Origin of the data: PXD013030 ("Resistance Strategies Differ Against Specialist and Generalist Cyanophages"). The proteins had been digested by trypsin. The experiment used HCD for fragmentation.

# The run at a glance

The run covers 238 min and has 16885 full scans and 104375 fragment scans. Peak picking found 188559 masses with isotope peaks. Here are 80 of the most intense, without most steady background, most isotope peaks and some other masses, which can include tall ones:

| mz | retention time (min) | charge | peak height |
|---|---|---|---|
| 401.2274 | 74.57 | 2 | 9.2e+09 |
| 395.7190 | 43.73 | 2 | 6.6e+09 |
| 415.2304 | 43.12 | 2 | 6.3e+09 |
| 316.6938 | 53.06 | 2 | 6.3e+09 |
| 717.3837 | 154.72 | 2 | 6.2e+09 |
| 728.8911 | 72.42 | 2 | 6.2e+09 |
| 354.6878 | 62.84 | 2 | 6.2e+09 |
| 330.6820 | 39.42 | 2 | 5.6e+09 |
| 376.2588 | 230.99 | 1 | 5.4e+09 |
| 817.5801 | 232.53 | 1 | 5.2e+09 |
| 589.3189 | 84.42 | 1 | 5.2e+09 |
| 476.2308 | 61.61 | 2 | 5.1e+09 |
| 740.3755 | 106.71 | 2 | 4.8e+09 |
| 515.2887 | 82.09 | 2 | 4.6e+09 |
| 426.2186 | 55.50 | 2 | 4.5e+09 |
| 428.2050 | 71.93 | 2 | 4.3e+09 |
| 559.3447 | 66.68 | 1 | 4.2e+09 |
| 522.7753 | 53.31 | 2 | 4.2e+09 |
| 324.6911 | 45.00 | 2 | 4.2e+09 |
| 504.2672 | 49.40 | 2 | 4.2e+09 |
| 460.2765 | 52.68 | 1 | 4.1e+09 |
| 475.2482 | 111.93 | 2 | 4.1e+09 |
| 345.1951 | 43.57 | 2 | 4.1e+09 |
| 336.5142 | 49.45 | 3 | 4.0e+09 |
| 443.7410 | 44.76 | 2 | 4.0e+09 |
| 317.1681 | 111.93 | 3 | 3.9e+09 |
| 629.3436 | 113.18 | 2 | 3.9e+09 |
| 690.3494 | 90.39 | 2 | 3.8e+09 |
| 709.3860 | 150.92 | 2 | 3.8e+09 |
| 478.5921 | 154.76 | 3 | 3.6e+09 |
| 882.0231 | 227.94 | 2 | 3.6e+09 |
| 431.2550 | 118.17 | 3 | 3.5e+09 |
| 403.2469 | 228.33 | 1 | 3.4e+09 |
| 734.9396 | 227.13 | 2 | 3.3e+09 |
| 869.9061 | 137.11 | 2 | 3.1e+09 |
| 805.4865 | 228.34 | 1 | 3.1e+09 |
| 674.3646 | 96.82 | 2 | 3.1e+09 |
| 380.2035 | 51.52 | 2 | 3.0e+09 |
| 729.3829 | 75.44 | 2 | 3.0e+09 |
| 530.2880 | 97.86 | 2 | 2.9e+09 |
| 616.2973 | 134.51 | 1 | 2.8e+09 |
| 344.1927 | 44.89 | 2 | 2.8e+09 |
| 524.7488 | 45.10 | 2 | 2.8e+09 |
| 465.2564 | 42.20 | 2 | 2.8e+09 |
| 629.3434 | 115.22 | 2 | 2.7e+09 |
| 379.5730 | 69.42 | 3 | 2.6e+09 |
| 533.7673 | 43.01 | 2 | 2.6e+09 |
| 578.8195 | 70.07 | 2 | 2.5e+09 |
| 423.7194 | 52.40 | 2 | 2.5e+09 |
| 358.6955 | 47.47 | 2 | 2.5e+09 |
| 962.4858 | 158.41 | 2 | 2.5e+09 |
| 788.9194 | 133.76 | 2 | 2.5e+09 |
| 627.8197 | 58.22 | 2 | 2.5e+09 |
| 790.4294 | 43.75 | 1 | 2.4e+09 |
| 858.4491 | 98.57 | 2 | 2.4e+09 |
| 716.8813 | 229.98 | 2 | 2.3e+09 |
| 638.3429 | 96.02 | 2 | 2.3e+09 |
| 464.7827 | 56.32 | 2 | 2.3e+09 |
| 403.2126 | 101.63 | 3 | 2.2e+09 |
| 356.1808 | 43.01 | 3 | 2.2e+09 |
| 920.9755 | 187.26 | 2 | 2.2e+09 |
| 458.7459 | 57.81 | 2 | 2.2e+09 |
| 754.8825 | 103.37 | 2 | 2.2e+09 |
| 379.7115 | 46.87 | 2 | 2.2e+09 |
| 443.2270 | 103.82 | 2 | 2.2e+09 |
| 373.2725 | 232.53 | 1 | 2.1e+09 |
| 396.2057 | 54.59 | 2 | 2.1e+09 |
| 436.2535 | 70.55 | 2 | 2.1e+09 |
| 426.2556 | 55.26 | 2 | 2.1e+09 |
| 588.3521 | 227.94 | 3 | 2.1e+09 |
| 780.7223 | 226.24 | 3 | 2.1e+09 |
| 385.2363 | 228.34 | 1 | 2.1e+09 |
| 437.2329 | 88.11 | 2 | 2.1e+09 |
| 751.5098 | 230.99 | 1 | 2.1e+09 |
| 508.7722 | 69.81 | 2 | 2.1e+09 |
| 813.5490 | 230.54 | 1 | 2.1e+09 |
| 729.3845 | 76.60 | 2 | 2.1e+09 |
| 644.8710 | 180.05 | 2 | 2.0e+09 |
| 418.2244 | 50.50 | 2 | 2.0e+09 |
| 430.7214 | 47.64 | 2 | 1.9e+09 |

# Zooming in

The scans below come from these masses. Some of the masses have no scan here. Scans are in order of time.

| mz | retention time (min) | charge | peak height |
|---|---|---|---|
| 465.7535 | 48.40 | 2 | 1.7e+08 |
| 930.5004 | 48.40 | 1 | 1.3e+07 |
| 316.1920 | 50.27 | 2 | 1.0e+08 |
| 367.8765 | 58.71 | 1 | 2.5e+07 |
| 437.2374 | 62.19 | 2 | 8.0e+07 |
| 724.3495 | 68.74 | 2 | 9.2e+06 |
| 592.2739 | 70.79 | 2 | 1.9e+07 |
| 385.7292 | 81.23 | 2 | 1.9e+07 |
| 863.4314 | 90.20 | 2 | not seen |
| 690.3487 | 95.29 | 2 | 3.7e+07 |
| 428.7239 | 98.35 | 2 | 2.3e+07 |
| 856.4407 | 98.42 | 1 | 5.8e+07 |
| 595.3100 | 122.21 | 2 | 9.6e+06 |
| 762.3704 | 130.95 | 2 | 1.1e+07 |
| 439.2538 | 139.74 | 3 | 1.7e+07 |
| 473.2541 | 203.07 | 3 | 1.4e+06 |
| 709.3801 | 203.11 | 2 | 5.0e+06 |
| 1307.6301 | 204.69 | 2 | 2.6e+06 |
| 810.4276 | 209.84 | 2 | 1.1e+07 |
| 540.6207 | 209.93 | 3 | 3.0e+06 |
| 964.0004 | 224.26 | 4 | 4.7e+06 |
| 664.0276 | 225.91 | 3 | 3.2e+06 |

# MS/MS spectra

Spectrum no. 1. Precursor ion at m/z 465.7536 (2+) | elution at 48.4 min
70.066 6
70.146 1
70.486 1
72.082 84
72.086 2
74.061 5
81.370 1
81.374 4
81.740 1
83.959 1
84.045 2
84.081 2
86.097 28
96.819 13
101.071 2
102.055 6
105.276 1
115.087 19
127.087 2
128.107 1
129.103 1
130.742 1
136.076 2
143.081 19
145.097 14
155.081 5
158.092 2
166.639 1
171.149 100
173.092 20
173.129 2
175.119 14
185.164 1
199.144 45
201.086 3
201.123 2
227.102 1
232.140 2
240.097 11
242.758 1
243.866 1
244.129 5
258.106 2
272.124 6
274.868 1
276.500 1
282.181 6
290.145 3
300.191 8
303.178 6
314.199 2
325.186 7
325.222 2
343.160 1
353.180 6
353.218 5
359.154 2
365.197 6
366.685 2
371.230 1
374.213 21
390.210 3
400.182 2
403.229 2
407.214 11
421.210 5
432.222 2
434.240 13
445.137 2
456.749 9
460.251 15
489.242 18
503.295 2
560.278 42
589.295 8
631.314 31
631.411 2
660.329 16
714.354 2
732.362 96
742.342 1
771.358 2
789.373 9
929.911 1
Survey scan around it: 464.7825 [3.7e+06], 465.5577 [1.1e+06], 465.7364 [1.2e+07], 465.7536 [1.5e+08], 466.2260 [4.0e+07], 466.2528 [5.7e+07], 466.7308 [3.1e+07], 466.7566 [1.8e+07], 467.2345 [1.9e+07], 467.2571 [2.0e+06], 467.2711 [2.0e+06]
First choice: VVTAADAAGR [secure, 99%]
Peak assignments: 72.08 immonium V | 74.06 immonium T | 115.09 internal AA-CO | 143.08 internal AA | 145.10 internal TA-CO | 155.08 internal TA-H2O | 158.09 y(1)-NH3 | 171.15 a(2) | 173.09 internal TA | 173.13 internal VT-CO | 175.12 y(1) | 199.14 b(2) | 201.12 internal VT | 232.14 y(2) | 244.13 internal TAA | 258.11 internal AAD | 282.18 b(3)-H2O | 300.19 b(3) | 303.18 y(3) | 353.22 b(4)-H2O | 359.15 internal TAAD | 366.69 y(8)^2+ | 371.23 b(4) | 374.21 y(4) | 407.21 y(9)-H2O^2+ | 456.75 precursor-H2O^2+ | 489.24 y(5) | 560.28 y(6) | 631.31 y(7) | 714.35 y(8)-H2O | 732.36 y(8)

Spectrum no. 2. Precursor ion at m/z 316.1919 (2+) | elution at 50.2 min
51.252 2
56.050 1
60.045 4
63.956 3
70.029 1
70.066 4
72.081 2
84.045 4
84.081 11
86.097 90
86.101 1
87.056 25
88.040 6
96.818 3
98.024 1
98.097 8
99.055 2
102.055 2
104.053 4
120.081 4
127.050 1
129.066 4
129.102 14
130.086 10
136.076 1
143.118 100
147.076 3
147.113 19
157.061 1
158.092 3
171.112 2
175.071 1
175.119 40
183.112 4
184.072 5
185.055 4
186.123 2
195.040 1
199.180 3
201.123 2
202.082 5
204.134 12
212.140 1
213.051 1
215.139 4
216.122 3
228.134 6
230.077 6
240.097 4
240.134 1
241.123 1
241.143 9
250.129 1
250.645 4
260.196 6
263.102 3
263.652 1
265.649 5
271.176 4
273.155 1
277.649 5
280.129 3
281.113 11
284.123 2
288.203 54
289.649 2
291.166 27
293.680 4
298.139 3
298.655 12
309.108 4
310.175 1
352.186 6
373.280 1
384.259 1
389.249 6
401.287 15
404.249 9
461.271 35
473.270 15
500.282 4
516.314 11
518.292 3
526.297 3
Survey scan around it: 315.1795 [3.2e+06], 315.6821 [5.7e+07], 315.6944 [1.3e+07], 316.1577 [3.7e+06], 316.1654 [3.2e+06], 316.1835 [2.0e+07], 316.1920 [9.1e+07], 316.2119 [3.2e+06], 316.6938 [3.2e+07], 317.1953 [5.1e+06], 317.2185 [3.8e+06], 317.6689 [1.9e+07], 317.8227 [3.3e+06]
First choice: GAVLSGK [favoured, 65%]
Peak assignments: 60.05 immonium S | 72.08 immonium V | 84.08 immonium K-NH3 | 86.10 immonium L/I | 129.07 b(2) | 129.10 y(1)-H2O | 130.09 y(1)-NH3 | 147.11 y(1) | 186.12 y(2)-H2O | 204.13 y(2) | 228.13 b(3) | 273.16 y(3)-H2O | 291.17 y(3) | 404.25 y(4)

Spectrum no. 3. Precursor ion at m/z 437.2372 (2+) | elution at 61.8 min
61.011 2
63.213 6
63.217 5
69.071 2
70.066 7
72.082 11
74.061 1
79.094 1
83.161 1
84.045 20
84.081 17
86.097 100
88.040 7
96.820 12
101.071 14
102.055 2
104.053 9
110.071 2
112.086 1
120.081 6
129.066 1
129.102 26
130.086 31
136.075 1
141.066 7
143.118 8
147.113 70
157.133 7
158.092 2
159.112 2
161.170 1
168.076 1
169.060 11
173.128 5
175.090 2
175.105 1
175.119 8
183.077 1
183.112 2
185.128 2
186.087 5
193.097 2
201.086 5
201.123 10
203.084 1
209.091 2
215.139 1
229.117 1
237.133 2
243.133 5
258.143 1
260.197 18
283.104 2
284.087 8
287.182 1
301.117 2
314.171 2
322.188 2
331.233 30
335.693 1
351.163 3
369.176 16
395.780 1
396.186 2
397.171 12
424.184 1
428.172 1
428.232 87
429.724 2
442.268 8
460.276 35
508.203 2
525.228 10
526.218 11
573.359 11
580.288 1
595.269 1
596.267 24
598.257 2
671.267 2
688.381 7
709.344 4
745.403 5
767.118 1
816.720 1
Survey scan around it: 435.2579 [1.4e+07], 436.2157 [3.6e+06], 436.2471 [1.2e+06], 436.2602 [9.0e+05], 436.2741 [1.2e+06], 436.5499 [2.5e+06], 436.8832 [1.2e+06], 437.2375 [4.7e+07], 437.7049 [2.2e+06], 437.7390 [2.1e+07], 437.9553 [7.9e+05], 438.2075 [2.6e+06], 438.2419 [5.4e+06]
First choice: QGDLEAIK [secure, 99%]
Peak assignments: 84.05 immonium E-H2O | 84.08 immonium K-NH3 | 86.10 immonium L/I | 88.04 immonium D | 101.07 a(1) | 102.06 immonium E | 129.10 y(1)-H2O | 130.09 y(1)-NH3 | 147.11 y(1) | 157.13 internal AI-CO | 158.09 a(2) | 168.08 b(2)-H2O | 169.06 b(2)-NH3 | 183.08 internal EA-H2O | 185.13 internal AI | 186.09 b(2) | 201.09 internal EA | 201.12 internal DL-CO | 215.14 internal LE-CO | 229.12 internal DL | 243.13 internal LE | 260.20 y(2) | 283.10 b(3)-H2O | 284.09 b(3)-NH3 | 287.18 y(5)^2+ | 301.12 b(3) | 314.17 internal LEA | 331.23 y(3) | 335.69 y(6)-H2O^2+ | 396.19 b(4)-H2O | 397.17 b(4)-NH3 | 428.23 precursor-H2O^2+ | 442.27 y(4)-H2O | 460.28 y(4) | 525.23 b(5)-H2O | 526.22 b(5)-NH3 | 573.36 y(5) | 596.27 b(6)-H2O | 688.38 y(6) | 709.34 b(7)-H2O | 745.40 y(7)

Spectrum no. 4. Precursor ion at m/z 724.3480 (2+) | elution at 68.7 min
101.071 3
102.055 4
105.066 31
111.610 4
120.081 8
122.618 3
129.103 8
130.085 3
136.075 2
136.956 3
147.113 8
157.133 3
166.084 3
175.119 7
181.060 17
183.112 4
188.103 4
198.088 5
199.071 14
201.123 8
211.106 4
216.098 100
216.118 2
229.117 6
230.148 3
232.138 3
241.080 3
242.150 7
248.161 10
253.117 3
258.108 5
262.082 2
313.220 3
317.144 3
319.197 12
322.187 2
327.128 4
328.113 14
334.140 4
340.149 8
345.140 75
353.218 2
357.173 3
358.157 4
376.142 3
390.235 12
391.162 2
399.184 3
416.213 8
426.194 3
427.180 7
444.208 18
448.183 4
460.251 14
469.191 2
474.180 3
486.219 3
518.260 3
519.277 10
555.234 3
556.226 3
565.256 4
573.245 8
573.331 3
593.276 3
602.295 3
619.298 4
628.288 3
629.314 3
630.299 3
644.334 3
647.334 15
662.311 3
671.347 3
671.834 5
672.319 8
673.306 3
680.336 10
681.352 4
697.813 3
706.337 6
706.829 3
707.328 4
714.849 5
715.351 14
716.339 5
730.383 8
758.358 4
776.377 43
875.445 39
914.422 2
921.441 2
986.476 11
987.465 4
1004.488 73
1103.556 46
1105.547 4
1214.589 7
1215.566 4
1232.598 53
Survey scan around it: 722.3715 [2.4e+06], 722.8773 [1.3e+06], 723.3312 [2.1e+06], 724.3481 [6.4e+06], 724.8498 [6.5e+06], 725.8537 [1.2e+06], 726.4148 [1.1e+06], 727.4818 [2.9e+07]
First choice: SQEVEVEQEAATK [secure, 99%]
Peak assignments: 101.07 immonium Q | 102.06 immonium E | 129.10 y(1)-H2O | 130.09 y(1)-NH3 | 147.11 y(1) | 188.10 a(2) | 198.09 b(2)-H2O | 199.07 b(2)-NH3 | 201.12 internal EV-CO | 211.11 internal EV-H2O | 216.10 b(2) | 229.12 internal EV | 230.15 y(2)-H2O | 248.16 y(2) | 258.11 internal QE | 317.14 a(3) | 319.20 y(3) | 327.13 b(3)-H2O | 328.11 b(3)-NH3 | 340.15 internal EVE-H2O | 345.14 b(3) | 357.17 internal QEV | 358.16 internal EVE | 390.24 y(4) | 416.21 a(4) | 426.19 b(4)-H2O | 427.18 b(4)-NH3 | 444.21 b(4) | 486.22 internal QEVE | 519.28 y(5) | 555.23 b(5)-H2O | 556.23 b(5)-NH3 | 573.25 b(5) | 647.33 y(6) | 672.32 b(6) | 776.38 y(7) | 875.45 y(8) | 986.48 y(9)-H2O | 987.47 y(9)-NH3 | 1004.49 y(9) | 1103.56 y(10) | 1214.59 y(11)-H2O | 1215.57 y(11)-NH3 | 1232.60 y(11)

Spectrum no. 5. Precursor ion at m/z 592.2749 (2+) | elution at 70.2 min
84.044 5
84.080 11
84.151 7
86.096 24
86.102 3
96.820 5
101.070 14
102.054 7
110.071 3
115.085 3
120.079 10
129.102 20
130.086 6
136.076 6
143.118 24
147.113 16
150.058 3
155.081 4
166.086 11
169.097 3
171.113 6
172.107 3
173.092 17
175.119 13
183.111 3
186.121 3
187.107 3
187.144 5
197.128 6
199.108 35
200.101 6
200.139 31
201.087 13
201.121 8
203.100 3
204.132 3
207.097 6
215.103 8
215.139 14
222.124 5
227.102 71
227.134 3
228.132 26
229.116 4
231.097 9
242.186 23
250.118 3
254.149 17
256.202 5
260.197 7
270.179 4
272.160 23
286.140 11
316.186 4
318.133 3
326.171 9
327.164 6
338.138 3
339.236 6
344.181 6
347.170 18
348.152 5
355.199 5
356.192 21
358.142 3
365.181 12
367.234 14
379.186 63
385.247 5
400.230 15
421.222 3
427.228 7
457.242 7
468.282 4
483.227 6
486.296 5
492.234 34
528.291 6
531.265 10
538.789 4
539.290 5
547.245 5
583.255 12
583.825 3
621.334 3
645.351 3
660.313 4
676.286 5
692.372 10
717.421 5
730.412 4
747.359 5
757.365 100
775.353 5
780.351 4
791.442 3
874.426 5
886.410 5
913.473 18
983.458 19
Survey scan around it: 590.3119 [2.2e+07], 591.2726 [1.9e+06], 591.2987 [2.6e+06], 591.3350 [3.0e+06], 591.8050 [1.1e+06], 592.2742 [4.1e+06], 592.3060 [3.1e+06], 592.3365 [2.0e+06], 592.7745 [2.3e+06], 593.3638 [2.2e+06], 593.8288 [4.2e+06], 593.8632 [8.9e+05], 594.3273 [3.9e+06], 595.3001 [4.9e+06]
First choice: AEPEPEMPAGR [secure, 99%]
Peak assignments: 84.04 immonium E-H2O | 102.05 immonium E | 173.09 a(2) | 175.12 y(1) | 201.09 b(2) | 358.14 internal PEM | 379.19 y(7)^2+ | 400.23 y(4) | 483.23 y(9)-H2O^2+ | 492.23 y(9)^2+ | 531.27 y(5) | 583.26 internal PEMPAG | 660.31 y(6) | 757.37 y(7) | 886.41 y(8) | 983.46 y(9)

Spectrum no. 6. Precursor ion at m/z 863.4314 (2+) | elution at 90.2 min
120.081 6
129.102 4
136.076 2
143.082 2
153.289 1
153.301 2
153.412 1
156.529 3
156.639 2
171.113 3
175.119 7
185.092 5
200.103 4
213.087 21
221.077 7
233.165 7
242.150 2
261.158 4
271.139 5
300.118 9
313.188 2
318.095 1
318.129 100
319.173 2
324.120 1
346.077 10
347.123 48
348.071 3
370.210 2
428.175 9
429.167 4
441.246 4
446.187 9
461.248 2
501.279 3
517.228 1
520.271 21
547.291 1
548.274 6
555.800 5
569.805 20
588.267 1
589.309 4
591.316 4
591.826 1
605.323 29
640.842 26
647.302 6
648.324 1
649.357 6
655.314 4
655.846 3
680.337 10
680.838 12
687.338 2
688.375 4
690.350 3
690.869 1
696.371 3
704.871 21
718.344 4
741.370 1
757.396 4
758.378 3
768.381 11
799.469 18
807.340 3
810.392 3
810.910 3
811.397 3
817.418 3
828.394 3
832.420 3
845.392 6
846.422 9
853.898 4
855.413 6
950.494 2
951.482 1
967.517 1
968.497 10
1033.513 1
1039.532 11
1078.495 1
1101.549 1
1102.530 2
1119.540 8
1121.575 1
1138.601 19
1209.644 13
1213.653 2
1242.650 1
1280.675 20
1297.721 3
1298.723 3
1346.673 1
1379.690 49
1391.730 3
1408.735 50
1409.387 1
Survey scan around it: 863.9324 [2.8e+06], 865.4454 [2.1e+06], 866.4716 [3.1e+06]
First choice: KQTC(cam)HISIAVAAQPDS [secure, 99%]
Peak assignments: 143.08 internal AA | 171.11 internal AV | 185.09 internal PD-CO | 200.10 internal AQ | 213.09 internal PD | 221.08 y(2) | 242.15 internal AVA | 271.14 internal AAQ | 300.12 y(3)-H2O | 313.19 internal AVAA | 318.13 y(3) | 370.21 internal VAAQ | 428.18 y(4)-H2O | 446.19 y(4) | 517.23 y(5) | 520.27 b(9)^2+ | 569.81 b(10)^2+ | 588.27 y(6) | 605.32 b(11)^2+ | 640.84 b(12)^2+ | 704.87 b(13)^2+ | 768.38 b(6) | 810.91 b(15)^2+ | 855.41 b(7) | 950.49 b(8)-H2O | 968.50 b(8) | 1039.53 b(9) | 1121.58 b(10)-NH3 | 1138.60 b(10) | 1209.64 b(11) | 1280.68 b(12) | 1408.74 b(13)

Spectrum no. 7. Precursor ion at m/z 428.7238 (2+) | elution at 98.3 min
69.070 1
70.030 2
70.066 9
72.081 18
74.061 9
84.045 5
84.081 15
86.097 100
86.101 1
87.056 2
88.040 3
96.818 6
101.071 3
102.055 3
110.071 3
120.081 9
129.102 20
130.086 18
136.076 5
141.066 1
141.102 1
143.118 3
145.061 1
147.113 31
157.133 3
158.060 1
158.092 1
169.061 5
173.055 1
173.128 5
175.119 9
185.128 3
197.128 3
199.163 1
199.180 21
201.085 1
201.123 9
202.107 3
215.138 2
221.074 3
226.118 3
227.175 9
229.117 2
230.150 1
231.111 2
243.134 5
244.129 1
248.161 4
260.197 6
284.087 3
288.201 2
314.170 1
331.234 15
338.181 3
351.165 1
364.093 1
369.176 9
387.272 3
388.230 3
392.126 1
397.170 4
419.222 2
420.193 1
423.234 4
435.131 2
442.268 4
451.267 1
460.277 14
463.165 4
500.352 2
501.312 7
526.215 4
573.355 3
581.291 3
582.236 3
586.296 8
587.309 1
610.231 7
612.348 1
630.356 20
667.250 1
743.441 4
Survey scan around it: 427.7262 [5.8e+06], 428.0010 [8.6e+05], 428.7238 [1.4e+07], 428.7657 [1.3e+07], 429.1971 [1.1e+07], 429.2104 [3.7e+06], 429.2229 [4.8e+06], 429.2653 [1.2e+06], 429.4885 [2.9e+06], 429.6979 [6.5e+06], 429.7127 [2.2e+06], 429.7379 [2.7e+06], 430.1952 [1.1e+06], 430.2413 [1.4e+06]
Relative to scan 3, this peptide measures about 17.03 Da lighter. Recurring here: that scan's y(1), y(2), y(3), y(4) and y(5). Moved by the same mass: that scan's b(2) to 169.06, b(3) to 284.09.
First choice: (pyro)-QGDLEAIK [secure, 99%]
Peak assignments: 84.05 a(1) | 84.08 immonium K-NH3 | 86.10 immonium L/I | 88.04 immonium D | 101.07 immonium Q | 102.06 immonium E | 129.10 y(1)-H2O | 130.09 y(1)-NH3 | 141.07 a(2) | 145.06 internal GD-CO | 147.11 y(1) | 157.13 internal AI-CO | 169.06 b(2) | 173.06 internal GD | 185.13 internal AI | 201.09 internal EA | 201.12 internal DL-CO | 215.14 internal LE-CO | 229.12 internal DL | 243.13 internal LE | 260.20 y(2) | 284.09 b(3) | 314.17 internal LEA | 331.23 y(3) | 369.18 a(4) | 397.17 b(4) | 442.27 y(4)-H2O | 460.28 y(4) | 526.22 b(5) | 573.36 y(5)

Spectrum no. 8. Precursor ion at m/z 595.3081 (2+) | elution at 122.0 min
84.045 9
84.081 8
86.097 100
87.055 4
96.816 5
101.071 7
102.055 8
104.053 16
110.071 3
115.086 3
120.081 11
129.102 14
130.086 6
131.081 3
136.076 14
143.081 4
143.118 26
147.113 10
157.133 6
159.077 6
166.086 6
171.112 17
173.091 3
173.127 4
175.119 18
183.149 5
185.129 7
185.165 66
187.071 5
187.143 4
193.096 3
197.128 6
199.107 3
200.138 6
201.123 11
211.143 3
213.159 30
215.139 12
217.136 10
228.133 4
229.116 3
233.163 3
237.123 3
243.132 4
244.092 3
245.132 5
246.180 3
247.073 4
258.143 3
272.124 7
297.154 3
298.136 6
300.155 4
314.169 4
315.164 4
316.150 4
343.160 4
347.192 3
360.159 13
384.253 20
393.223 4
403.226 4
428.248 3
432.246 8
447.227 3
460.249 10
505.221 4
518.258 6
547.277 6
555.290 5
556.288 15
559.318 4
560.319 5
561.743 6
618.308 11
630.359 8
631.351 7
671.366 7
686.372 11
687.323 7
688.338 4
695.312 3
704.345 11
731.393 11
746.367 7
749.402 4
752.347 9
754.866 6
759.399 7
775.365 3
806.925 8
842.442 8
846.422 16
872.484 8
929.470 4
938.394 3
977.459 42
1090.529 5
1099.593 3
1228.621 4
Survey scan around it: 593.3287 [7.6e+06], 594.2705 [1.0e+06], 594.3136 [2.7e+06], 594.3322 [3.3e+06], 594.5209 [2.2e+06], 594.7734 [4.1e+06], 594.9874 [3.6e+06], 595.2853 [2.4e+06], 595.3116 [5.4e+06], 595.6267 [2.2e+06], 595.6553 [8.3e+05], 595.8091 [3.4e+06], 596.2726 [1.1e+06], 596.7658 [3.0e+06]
First choice: VIMDLADGEVK [secure, 99%]
Peak assignments: 84.05 immonium E-H2O | 84.08 immonium K-NH3 | 86.10 immonium L/I | 102.06 immonium E | 104.05 immonium M | 129.10 y(1)-H2O | 130.09 y(1)-NH3 | 147.11 y(1) | 185.17 a(2) | 213.16 b(2) | 244.09 internal ADG | 246.18 y(2) | 300.16 internal DLA | 360.16 internal IMD | 432.25 y(4) | 547.28 y(5) | 618.31 y(6) | 731.39 y(7) | 846.42 y(8) | 977.46 y(9)

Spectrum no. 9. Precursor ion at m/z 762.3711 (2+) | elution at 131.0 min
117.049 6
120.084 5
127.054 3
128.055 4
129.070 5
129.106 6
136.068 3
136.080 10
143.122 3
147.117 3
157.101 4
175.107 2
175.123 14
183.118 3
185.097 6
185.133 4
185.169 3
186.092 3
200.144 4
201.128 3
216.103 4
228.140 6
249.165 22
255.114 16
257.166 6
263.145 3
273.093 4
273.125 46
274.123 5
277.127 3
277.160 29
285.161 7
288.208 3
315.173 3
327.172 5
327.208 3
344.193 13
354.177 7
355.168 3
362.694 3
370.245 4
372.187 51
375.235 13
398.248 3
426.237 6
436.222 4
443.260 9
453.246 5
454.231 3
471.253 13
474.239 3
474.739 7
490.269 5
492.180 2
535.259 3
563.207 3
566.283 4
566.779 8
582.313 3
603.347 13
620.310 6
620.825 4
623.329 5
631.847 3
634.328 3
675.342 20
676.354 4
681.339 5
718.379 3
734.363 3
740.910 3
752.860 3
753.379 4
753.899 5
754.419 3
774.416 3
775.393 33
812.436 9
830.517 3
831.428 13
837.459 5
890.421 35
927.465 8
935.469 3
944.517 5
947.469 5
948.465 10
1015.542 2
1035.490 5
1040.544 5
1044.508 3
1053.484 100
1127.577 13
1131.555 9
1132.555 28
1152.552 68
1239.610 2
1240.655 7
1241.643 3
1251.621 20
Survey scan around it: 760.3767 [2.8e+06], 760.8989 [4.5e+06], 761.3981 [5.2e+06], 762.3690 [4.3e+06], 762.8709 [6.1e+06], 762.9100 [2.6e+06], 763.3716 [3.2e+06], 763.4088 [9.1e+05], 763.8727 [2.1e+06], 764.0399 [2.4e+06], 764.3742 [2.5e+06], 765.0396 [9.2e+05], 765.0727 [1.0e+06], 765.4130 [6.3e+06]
First choice: GSQVVYDGDLDSLR [secure, 99%]
Peak assignments: 344.19 a(4) | 354.18 b(4)-H2O | 372.19 b(4) | 375.24 y(3) | 443.26 a(5) | 453.25 b(5)-H2O | 454.23 b(5)-NH3 | 471.25 b(5) | 490.27 internal QVVY | 603.35 y(5) | 681.34 y(12)-H2O^2+ | 718.38 y(6) | 775.39 y(7) | 890.42 y(8) | 1053.48 y(9) | 1152.55 y(10) | 1251.62 y(11)

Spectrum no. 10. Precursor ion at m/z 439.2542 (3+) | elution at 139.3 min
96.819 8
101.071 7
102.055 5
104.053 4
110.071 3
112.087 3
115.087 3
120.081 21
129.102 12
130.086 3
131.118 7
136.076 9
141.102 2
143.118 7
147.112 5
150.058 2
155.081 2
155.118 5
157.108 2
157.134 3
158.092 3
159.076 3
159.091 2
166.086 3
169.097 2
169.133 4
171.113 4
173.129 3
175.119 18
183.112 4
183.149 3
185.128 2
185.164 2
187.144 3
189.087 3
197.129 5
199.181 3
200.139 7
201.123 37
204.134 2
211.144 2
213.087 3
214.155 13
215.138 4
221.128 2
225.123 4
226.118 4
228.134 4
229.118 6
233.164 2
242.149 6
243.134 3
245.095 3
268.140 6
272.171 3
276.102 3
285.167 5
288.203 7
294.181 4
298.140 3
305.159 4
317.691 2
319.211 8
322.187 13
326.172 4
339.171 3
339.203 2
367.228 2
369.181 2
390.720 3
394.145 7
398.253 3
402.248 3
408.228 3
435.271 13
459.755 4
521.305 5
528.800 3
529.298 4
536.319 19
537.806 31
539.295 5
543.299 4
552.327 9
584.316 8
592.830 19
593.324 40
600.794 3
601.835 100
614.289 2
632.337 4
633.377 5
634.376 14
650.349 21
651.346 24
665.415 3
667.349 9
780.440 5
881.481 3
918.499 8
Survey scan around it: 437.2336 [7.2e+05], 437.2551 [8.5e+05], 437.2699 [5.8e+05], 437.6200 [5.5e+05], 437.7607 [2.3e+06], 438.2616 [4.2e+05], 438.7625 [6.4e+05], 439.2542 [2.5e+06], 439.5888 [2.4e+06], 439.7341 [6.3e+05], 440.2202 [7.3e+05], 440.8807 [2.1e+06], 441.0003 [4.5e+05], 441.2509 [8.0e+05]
First choice: IQRPGLDTLFR [secure, 99%]
Peak assignments: 101.07 immonium Q | 112.09 immonium R-NH3 | 120.08 immonium F | 143.12 internal GL-CO | 155.08 internal PG | 157.11 y(1)-H2O | 158.09 y(1)-NH3 | 171.11 internal GL | 175.12 y(1) | 187.14 internal TL-CO | 197.13 internal TL-H2O | 201.12 internal LD-CO | 214.16 a(2) | 215.14 internal TL | 225.12 b(2)-NH3 | 229.12 internal LD | 242.15 b(2) | 285.17 internal QR | 305.16 y(2)-NH3 | 322.19 y(2) | 326.17 y(5)^2+ | 390.72 b(7)^2+ | 398.25 b(3) | 435.27 y(3) | 459.76 y(8)^2+ | 528.80 y(9)-H2O^2+ | 529.30 y(9)-NH3^2+ | 536.32 y(4) | 537.81 y(9)^2+ | 552.33 b(5) | 592.83 y(10)-H2O^2+ | 593.32 y(10)-NH3^2+ | 601.84 y(10)^2+ | 651.35 y(5) | 665.42 b(6) | 780.44 b(7) | 881.48 b(8) | 918.50 y(8)

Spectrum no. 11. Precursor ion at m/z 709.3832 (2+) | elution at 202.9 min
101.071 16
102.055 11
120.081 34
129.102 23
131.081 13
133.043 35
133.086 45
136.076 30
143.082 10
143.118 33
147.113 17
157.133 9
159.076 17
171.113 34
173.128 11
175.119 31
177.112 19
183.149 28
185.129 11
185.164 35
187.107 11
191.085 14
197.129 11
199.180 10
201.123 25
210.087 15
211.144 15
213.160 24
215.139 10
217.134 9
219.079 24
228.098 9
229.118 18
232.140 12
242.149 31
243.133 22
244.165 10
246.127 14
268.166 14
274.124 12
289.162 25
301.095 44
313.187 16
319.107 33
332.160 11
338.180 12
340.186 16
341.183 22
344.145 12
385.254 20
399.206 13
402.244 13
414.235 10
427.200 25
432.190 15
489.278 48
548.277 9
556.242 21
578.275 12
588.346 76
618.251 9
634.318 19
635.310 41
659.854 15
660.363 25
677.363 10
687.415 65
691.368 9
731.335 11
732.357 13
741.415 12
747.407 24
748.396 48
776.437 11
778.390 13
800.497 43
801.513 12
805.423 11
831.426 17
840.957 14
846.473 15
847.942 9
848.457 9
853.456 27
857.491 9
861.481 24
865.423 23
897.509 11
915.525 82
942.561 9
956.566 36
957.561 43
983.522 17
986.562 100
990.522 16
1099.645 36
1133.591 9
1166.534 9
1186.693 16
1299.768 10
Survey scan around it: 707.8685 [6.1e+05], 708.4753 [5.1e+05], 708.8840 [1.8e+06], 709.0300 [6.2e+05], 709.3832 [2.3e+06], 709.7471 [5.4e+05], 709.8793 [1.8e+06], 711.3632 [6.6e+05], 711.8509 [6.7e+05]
First choice: ASC(cam)LADLVVSLGGR [probable, 90%]
Peak assignments: 131.08 a(2) | 133.04 immonium C(cam) | 159.08 b(2) | 175.12 y(1) | 232.14 y(2) | 289.16 y(3) | 301.10 b(3)-H2O | 319.11 b(3) | 402.24 y(4) | 432.19 b(4) | 489.28 y(5) | 588.35 y(6) | 618.25 b(6) | 687.42 y(7) | 731.34 b(7) | 800.50 y(8) | 897.51 y(9)-H2O | 915.53 y(9) | 986.56 y(10) | 1099.65 y(11)

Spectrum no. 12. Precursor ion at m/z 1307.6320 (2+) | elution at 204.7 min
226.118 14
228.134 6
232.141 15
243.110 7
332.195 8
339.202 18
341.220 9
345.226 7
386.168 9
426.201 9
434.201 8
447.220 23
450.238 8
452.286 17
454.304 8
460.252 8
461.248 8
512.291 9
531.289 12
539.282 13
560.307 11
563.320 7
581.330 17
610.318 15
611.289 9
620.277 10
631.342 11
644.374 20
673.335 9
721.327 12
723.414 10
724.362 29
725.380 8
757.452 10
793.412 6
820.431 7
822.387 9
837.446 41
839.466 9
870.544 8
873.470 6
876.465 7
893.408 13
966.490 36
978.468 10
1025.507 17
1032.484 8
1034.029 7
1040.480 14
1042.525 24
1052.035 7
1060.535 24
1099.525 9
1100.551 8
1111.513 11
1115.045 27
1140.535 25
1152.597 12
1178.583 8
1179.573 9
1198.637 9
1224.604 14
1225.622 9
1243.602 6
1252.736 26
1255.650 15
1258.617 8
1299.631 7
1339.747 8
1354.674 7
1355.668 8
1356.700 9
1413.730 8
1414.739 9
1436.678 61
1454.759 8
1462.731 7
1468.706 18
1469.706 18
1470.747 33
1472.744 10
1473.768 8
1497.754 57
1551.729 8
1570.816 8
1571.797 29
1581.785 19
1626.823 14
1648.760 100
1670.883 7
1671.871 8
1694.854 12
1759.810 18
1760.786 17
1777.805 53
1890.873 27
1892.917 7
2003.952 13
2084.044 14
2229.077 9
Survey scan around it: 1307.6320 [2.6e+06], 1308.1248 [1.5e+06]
First choice: AGEQPQLIEPDPDLAFATTWSDGR [probable, 90%]
Peak assignments: 226.12 internal QP | 232.14 y(2) | 332.20 internal LAF | 339.20 internal PQL | 386.17 b(4) | 434.20 y(4) | 452.29 internal PQLI | 581.33 internal PQLIE | 611.29 b(6) | 620.28 y(5) | 721.33 y(6) | 724.36 b(7) | 820.43 b(8)-NH3 | 822.39 y(7) | 837.45 b(8) | 893.41 y(8) | 966.49 b(9) | 1040.48 y(9) | 1111.51 y(10) | 1115.05 y(20)^2+ | 1178.58 b(11) | 1224.60 y(11) | 1243.60 y(22)^2+ | 1436.68 y(13) | 1551.73 y(14) | 1648.76 y(15) | 1759.81 y(16)-H2O | 1760.79 y(16)-NH3 | 1777.81 y(16) | 1890.87 y(17) | 2003.95 y(18) | 2229.08 y(20)

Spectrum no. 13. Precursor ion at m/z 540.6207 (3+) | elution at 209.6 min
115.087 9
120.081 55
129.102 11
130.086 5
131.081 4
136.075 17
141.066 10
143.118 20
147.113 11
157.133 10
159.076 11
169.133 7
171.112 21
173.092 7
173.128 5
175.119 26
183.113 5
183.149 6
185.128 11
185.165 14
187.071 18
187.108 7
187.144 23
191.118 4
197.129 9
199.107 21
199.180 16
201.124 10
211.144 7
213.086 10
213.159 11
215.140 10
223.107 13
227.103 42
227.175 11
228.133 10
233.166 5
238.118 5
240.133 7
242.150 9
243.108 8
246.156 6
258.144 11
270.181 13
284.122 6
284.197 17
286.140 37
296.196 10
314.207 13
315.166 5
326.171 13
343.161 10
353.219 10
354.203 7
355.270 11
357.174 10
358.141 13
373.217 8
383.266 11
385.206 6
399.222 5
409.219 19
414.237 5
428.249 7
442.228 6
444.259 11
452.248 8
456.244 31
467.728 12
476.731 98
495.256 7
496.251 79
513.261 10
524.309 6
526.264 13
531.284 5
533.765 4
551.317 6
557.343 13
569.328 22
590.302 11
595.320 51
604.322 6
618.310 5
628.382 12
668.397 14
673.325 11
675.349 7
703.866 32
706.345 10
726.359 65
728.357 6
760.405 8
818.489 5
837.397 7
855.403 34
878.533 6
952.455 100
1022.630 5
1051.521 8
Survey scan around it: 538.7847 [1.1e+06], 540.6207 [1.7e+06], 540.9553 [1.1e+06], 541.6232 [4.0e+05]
First choice: ADVLGIVPEMVSYAR [secure, 99%]
Peak assignments: 136.08 immonium Y | 143.12 internal LG-CO | 159.08 a(2) | 169.13 internal VP-CO | 171.11 internal LG | 175.12 y(1) | 185.17 internal VL-CO | 187.07 b(2) | 187.11 internal VS | 197.13 internal VP | 199.11 internal PE-CO | 213.16 internal VL | 227.10 internal PE | 246.16 y(2) | 258.14 a(3) | 270.18 internal VLG | 284.20 internal LGI | 286.14 b(3) | 326.17 internal VPE | 358.14 internal PEM | 383.27 internal VLGI | 385.21 internal DVLG | 399.22 b(4) | 409.22 y(3) | 428.25 a(5) | 456.24 b(5) | 467.73 y(8)-H2O^2+ | 476.73 y(8)^2+ | 496.25 y(4) | 526.26 y(9)^2+ | 551.32 b(6)-H2O | 569.33 b(6) | 595.32 y(5) | 668.40 b(7) | 726.36 y(6) | 837.40 y(7)-H2O | 855.40 y(7) | 952.46 y(8) | 1051.52 y(9)

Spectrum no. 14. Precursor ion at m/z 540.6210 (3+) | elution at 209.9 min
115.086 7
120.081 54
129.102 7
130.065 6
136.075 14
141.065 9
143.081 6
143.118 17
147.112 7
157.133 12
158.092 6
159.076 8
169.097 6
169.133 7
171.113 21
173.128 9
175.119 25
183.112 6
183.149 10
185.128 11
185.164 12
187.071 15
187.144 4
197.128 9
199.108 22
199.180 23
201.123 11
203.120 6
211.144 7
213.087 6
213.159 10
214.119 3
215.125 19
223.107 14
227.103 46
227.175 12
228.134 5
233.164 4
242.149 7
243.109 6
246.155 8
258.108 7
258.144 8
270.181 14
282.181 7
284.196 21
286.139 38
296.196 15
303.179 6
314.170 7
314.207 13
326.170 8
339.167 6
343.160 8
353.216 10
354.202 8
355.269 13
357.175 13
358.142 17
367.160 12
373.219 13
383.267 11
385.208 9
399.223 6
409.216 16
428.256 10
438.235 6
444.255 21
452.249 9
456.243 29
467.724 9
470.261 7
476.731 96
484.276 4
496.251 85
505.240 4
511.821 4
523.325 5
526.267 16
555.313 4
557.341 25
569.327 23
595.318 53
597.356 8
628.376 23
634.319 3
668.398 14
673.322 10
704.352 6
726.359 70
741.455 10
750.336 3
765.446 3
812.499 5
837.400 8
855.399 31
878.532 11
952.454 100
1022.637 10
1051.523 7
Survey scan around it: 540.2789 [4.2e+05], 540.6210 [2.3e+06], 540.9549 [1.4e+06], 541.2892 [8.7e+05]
The same precursor as scan 13 and at about the same time. Recurring here: scan 13's y(4), y(5), y(6), y(7), y(8), y(8)^2+, y(9) and y(9)^2+.
First choice: ADVLGIVPEMVSYAR [secure, 99%]
Peak assignments: 136.08 immonium Y | 143.12 internal LG-CO | 158.09 y(1)-NH3 | 159.08 a(2) | 169.13 internal VP-CO | 171.11 internal LG | 175.12 y(1) | 185.16 internal VL-CO | 187.07 b(2) | 197.13 internal VP | 199.11 internal PE-CO | 213.16 internal VL | 227.10 internal PE | 246.16 y(2) | 258.14 a(3) | 270.18 internal VLG | 284.20 internal LGI | 286.14 b(3) | 326.17 internal VPE | 358.14 internal PEM | 383.27 internal VLGI | 385.21 internal DVLG | 399.22 b(4) | 409.22 y(3) | 438.24 b(5)-H2O | 456.24 b(5) | 467.72 y(8)-H2O^2+ | 476.73 y(8)^2+ | 496.25 y(4) | 526.27 y(9)^2+ | 569.33 b(6) | 595.32 y(5) | 668.40 b(7) | 726.36 y(6) | 765.45 b(8) | 855.40 y(7) | 952.45 y(8) | 1051.52 y(9)

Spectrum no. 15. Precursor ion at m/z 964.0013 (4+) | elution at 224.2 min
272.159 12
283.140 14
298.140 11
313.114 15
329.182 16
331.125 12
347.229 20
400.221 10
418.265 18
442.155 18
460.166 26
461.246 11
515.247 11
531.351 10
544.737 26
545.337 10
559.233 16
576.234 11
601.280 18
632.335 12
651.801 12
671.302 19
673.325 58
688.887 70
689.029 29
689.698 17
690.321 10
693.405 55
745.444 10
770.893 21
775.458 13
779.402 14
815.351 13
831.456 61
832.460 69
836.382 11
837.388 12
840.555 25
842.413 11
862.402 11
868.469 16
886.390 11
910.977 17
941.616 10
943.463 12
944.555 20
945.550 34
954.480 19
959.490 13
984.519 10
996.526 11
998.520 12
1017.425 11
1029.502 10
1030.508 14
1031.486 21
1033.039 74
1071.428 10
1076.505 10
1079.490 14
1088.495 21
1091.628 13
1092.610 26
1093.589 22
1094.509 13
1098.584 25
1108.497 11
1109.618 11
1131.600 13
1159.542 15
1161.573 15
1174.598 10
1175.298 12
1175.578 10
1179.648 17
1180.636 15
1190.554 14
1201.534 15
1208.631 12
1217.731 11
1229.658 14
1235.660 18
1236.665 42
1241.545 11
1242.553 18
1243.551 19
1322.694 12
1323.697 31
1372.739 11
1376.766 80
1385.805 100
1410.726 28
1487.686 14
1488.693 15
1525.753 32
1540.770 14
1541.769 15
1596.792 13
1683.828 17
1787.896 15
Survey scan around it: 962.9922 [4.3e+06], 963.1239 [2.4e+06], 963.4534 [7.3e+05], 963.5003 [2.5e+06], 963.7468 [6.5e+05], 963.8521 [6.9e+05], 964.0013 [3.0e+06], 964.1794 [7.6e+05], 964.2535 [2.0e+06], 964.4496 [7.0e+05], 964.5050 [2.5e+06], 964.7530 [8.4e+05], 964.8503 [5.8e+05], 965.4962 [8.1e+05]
First choice: NDTEVGQVQHPLLVEQPFSDEIPGLLQHADLAVSR via the M+1 peak [probable, 90%]
Peak assignments: 313.11 b(3)-H2O | 331.13 b(3) | 442.16 b(4)-H2O | 460.17 b(4) | 545.34 y(5) | 559.23 b(5) | 576.23 internal PFSDE | 688.89 y(13)^2+ | 689.03 y(19)^3+ | 868.47 y(8) | 910.98 y(17)^2+ | 959.49 precursor-NH3^4+ | 984.52 y(18)^2+ | 996.53 y(9) | 1033.04 y(19)^2+ | 1098.58 y(30)^3+ | 1108.50 b(10) | 1109.62 y(10) | 1131.60 y(31)^3+ | 1161.57 y(21)^2+ | 1174.60 y(32)^3+ | 1372.74 y(25)^2+ | 1376.77 y(13) | 1596.79 b(29)^2+ | 1787.90 b(16)

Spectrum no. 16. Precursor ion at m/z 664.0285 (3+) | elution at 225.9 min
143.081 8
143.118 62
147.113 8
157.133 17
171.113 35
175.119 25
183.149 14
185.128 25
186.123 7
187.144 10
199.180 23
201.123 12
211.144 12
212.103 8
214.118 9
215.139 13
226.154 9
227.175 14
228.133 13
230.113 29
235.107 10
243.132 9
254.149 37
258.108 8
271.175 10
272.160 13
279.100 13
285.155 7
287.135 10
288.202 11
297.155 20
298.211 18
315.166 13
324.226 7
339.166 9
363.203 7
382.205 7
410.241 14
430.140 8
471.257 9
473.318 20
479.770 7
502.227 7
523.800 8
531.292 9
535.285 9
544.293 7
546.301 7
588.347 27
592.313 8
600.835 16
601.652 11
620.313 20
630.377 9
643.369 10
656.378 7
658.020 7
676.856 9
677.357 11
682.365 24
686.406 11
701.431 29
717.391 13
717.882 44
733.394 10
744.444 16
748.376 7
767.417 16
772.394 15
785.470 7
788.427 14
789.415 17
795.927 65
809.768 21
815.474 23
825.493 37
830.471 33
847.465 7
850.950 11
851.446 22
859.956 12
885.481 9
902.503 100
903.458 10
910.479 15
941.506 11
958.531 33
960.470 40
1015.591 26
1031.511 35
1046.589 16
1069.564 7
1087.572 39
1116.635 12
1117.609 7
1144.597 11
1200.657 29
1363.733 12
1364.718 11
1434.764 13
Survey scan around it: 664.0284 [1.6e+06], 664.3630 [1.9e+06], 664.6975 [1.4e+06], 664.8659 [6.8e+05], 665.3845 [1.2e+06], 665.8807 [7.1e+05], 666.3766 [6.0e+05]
First choice: GLTQGVAYLEQEIDK(cam)LR [probable, 90%]
Peak assignments: 143.12 a(2) | 171.11 b(2) | 175.12 y(1) | 187.14 internal LT-CO | 212.10 internal TQ-H2O | 215.14 internal LT | 228.13 internal GVA | 230.11 internal TQ | 235.11 internal AY | 243.13 internal LE | 254.15 b(3)-H2O | 258.11 internal EQ | 271.18 y(2)-NH3 | 272.16 b(3) | 285.16 internal QGV | 287.14 internal TQG | 288.20 y(2) | 382.21 b(4)-H2O | 471.26 y(7)-NH3^2+ | 473.32 y(3) | 479.77 y(7)^2+ | 535.29 y(8)-H2O^2+ | 544.29 y(8)^2+ | 588.35 y(4) | 592.31 y(9)-NH3^2+ | 600.84 y(9)^2+ | 658.02 precursor-H2O^3+ | 682.37 y(10)^2+ | 701.43 y(5) | 717.88 y(11)^2+ | 767.42 y(12)^2+ | 772.39 b(8)-H2O | 795.93 y(13)^2+ | 830.47 y(6) | 850.95 y(14)-H2O^2+ | 851.45 y(14)-NH3^2+ | 859.96 y(14)^2+ | 885.48 b(9)-H2O | 910.48 y(15)^2+ | 941.51 y(7)-NH3 | 958.53 y(7) | 1069.56 y(8)-H2O | 1087.57 y(8) | 1200.66 y(9) | 1363.73 y(10) | 1434.76 y(11)

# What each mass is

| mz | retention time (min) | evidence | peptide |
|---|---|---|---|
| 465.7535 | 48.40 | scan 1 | VVTAADAAGR |
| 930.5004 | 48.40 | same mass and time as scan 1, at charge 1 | VVTAADAAGR |
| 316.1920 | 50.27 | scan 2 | GAVLSGK (uncertain) |
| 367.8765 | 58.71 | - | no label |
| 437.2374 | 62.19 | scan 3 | QGDLEAIK |
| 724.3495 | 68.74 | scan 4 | SQEVEVEQEAATK |
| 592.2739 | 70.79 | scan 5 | AEPEPEMPAGR |
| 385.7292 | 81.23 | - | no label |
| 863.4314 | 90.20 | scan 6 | KQTC(cam)HISIAVAAQPDS |
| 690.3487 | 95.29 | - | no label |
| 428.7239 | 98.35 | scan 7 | (pyro)-QGDLEAIK |
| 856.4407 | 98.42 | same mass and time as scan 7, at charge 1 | (pyro)-QGDLEAIK |
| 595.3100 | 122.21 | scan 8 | VIMDLADGEVK |
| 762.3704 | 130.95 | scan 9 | GSQVVYDGDLDSLR |
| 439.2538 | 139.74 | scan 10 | IQRPGLDTLFR |
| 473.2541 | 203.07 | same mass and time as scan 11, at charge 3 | ASC(cam)LADLVVSLGGR |
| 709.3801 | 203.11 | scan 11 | ASC(cam)LADLVVSLGGR |
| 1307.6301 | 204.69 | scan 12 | AGEQPQLIEPDPDLAFATTWSDGR |
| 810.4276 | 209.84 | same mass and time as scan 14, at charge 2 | ADVLGIVPEMVSYAR |
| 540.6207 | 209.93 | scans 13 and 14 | ADVLGIVPEMVSYAR |
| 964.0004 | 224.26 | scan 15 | NDTEVGQVQHPLLVEQPFSDEIPGLLQHADLAVSR via the M+1 peak |
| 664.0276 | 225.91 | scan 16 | GLTQGVAYLEQEIDK(cam)LR |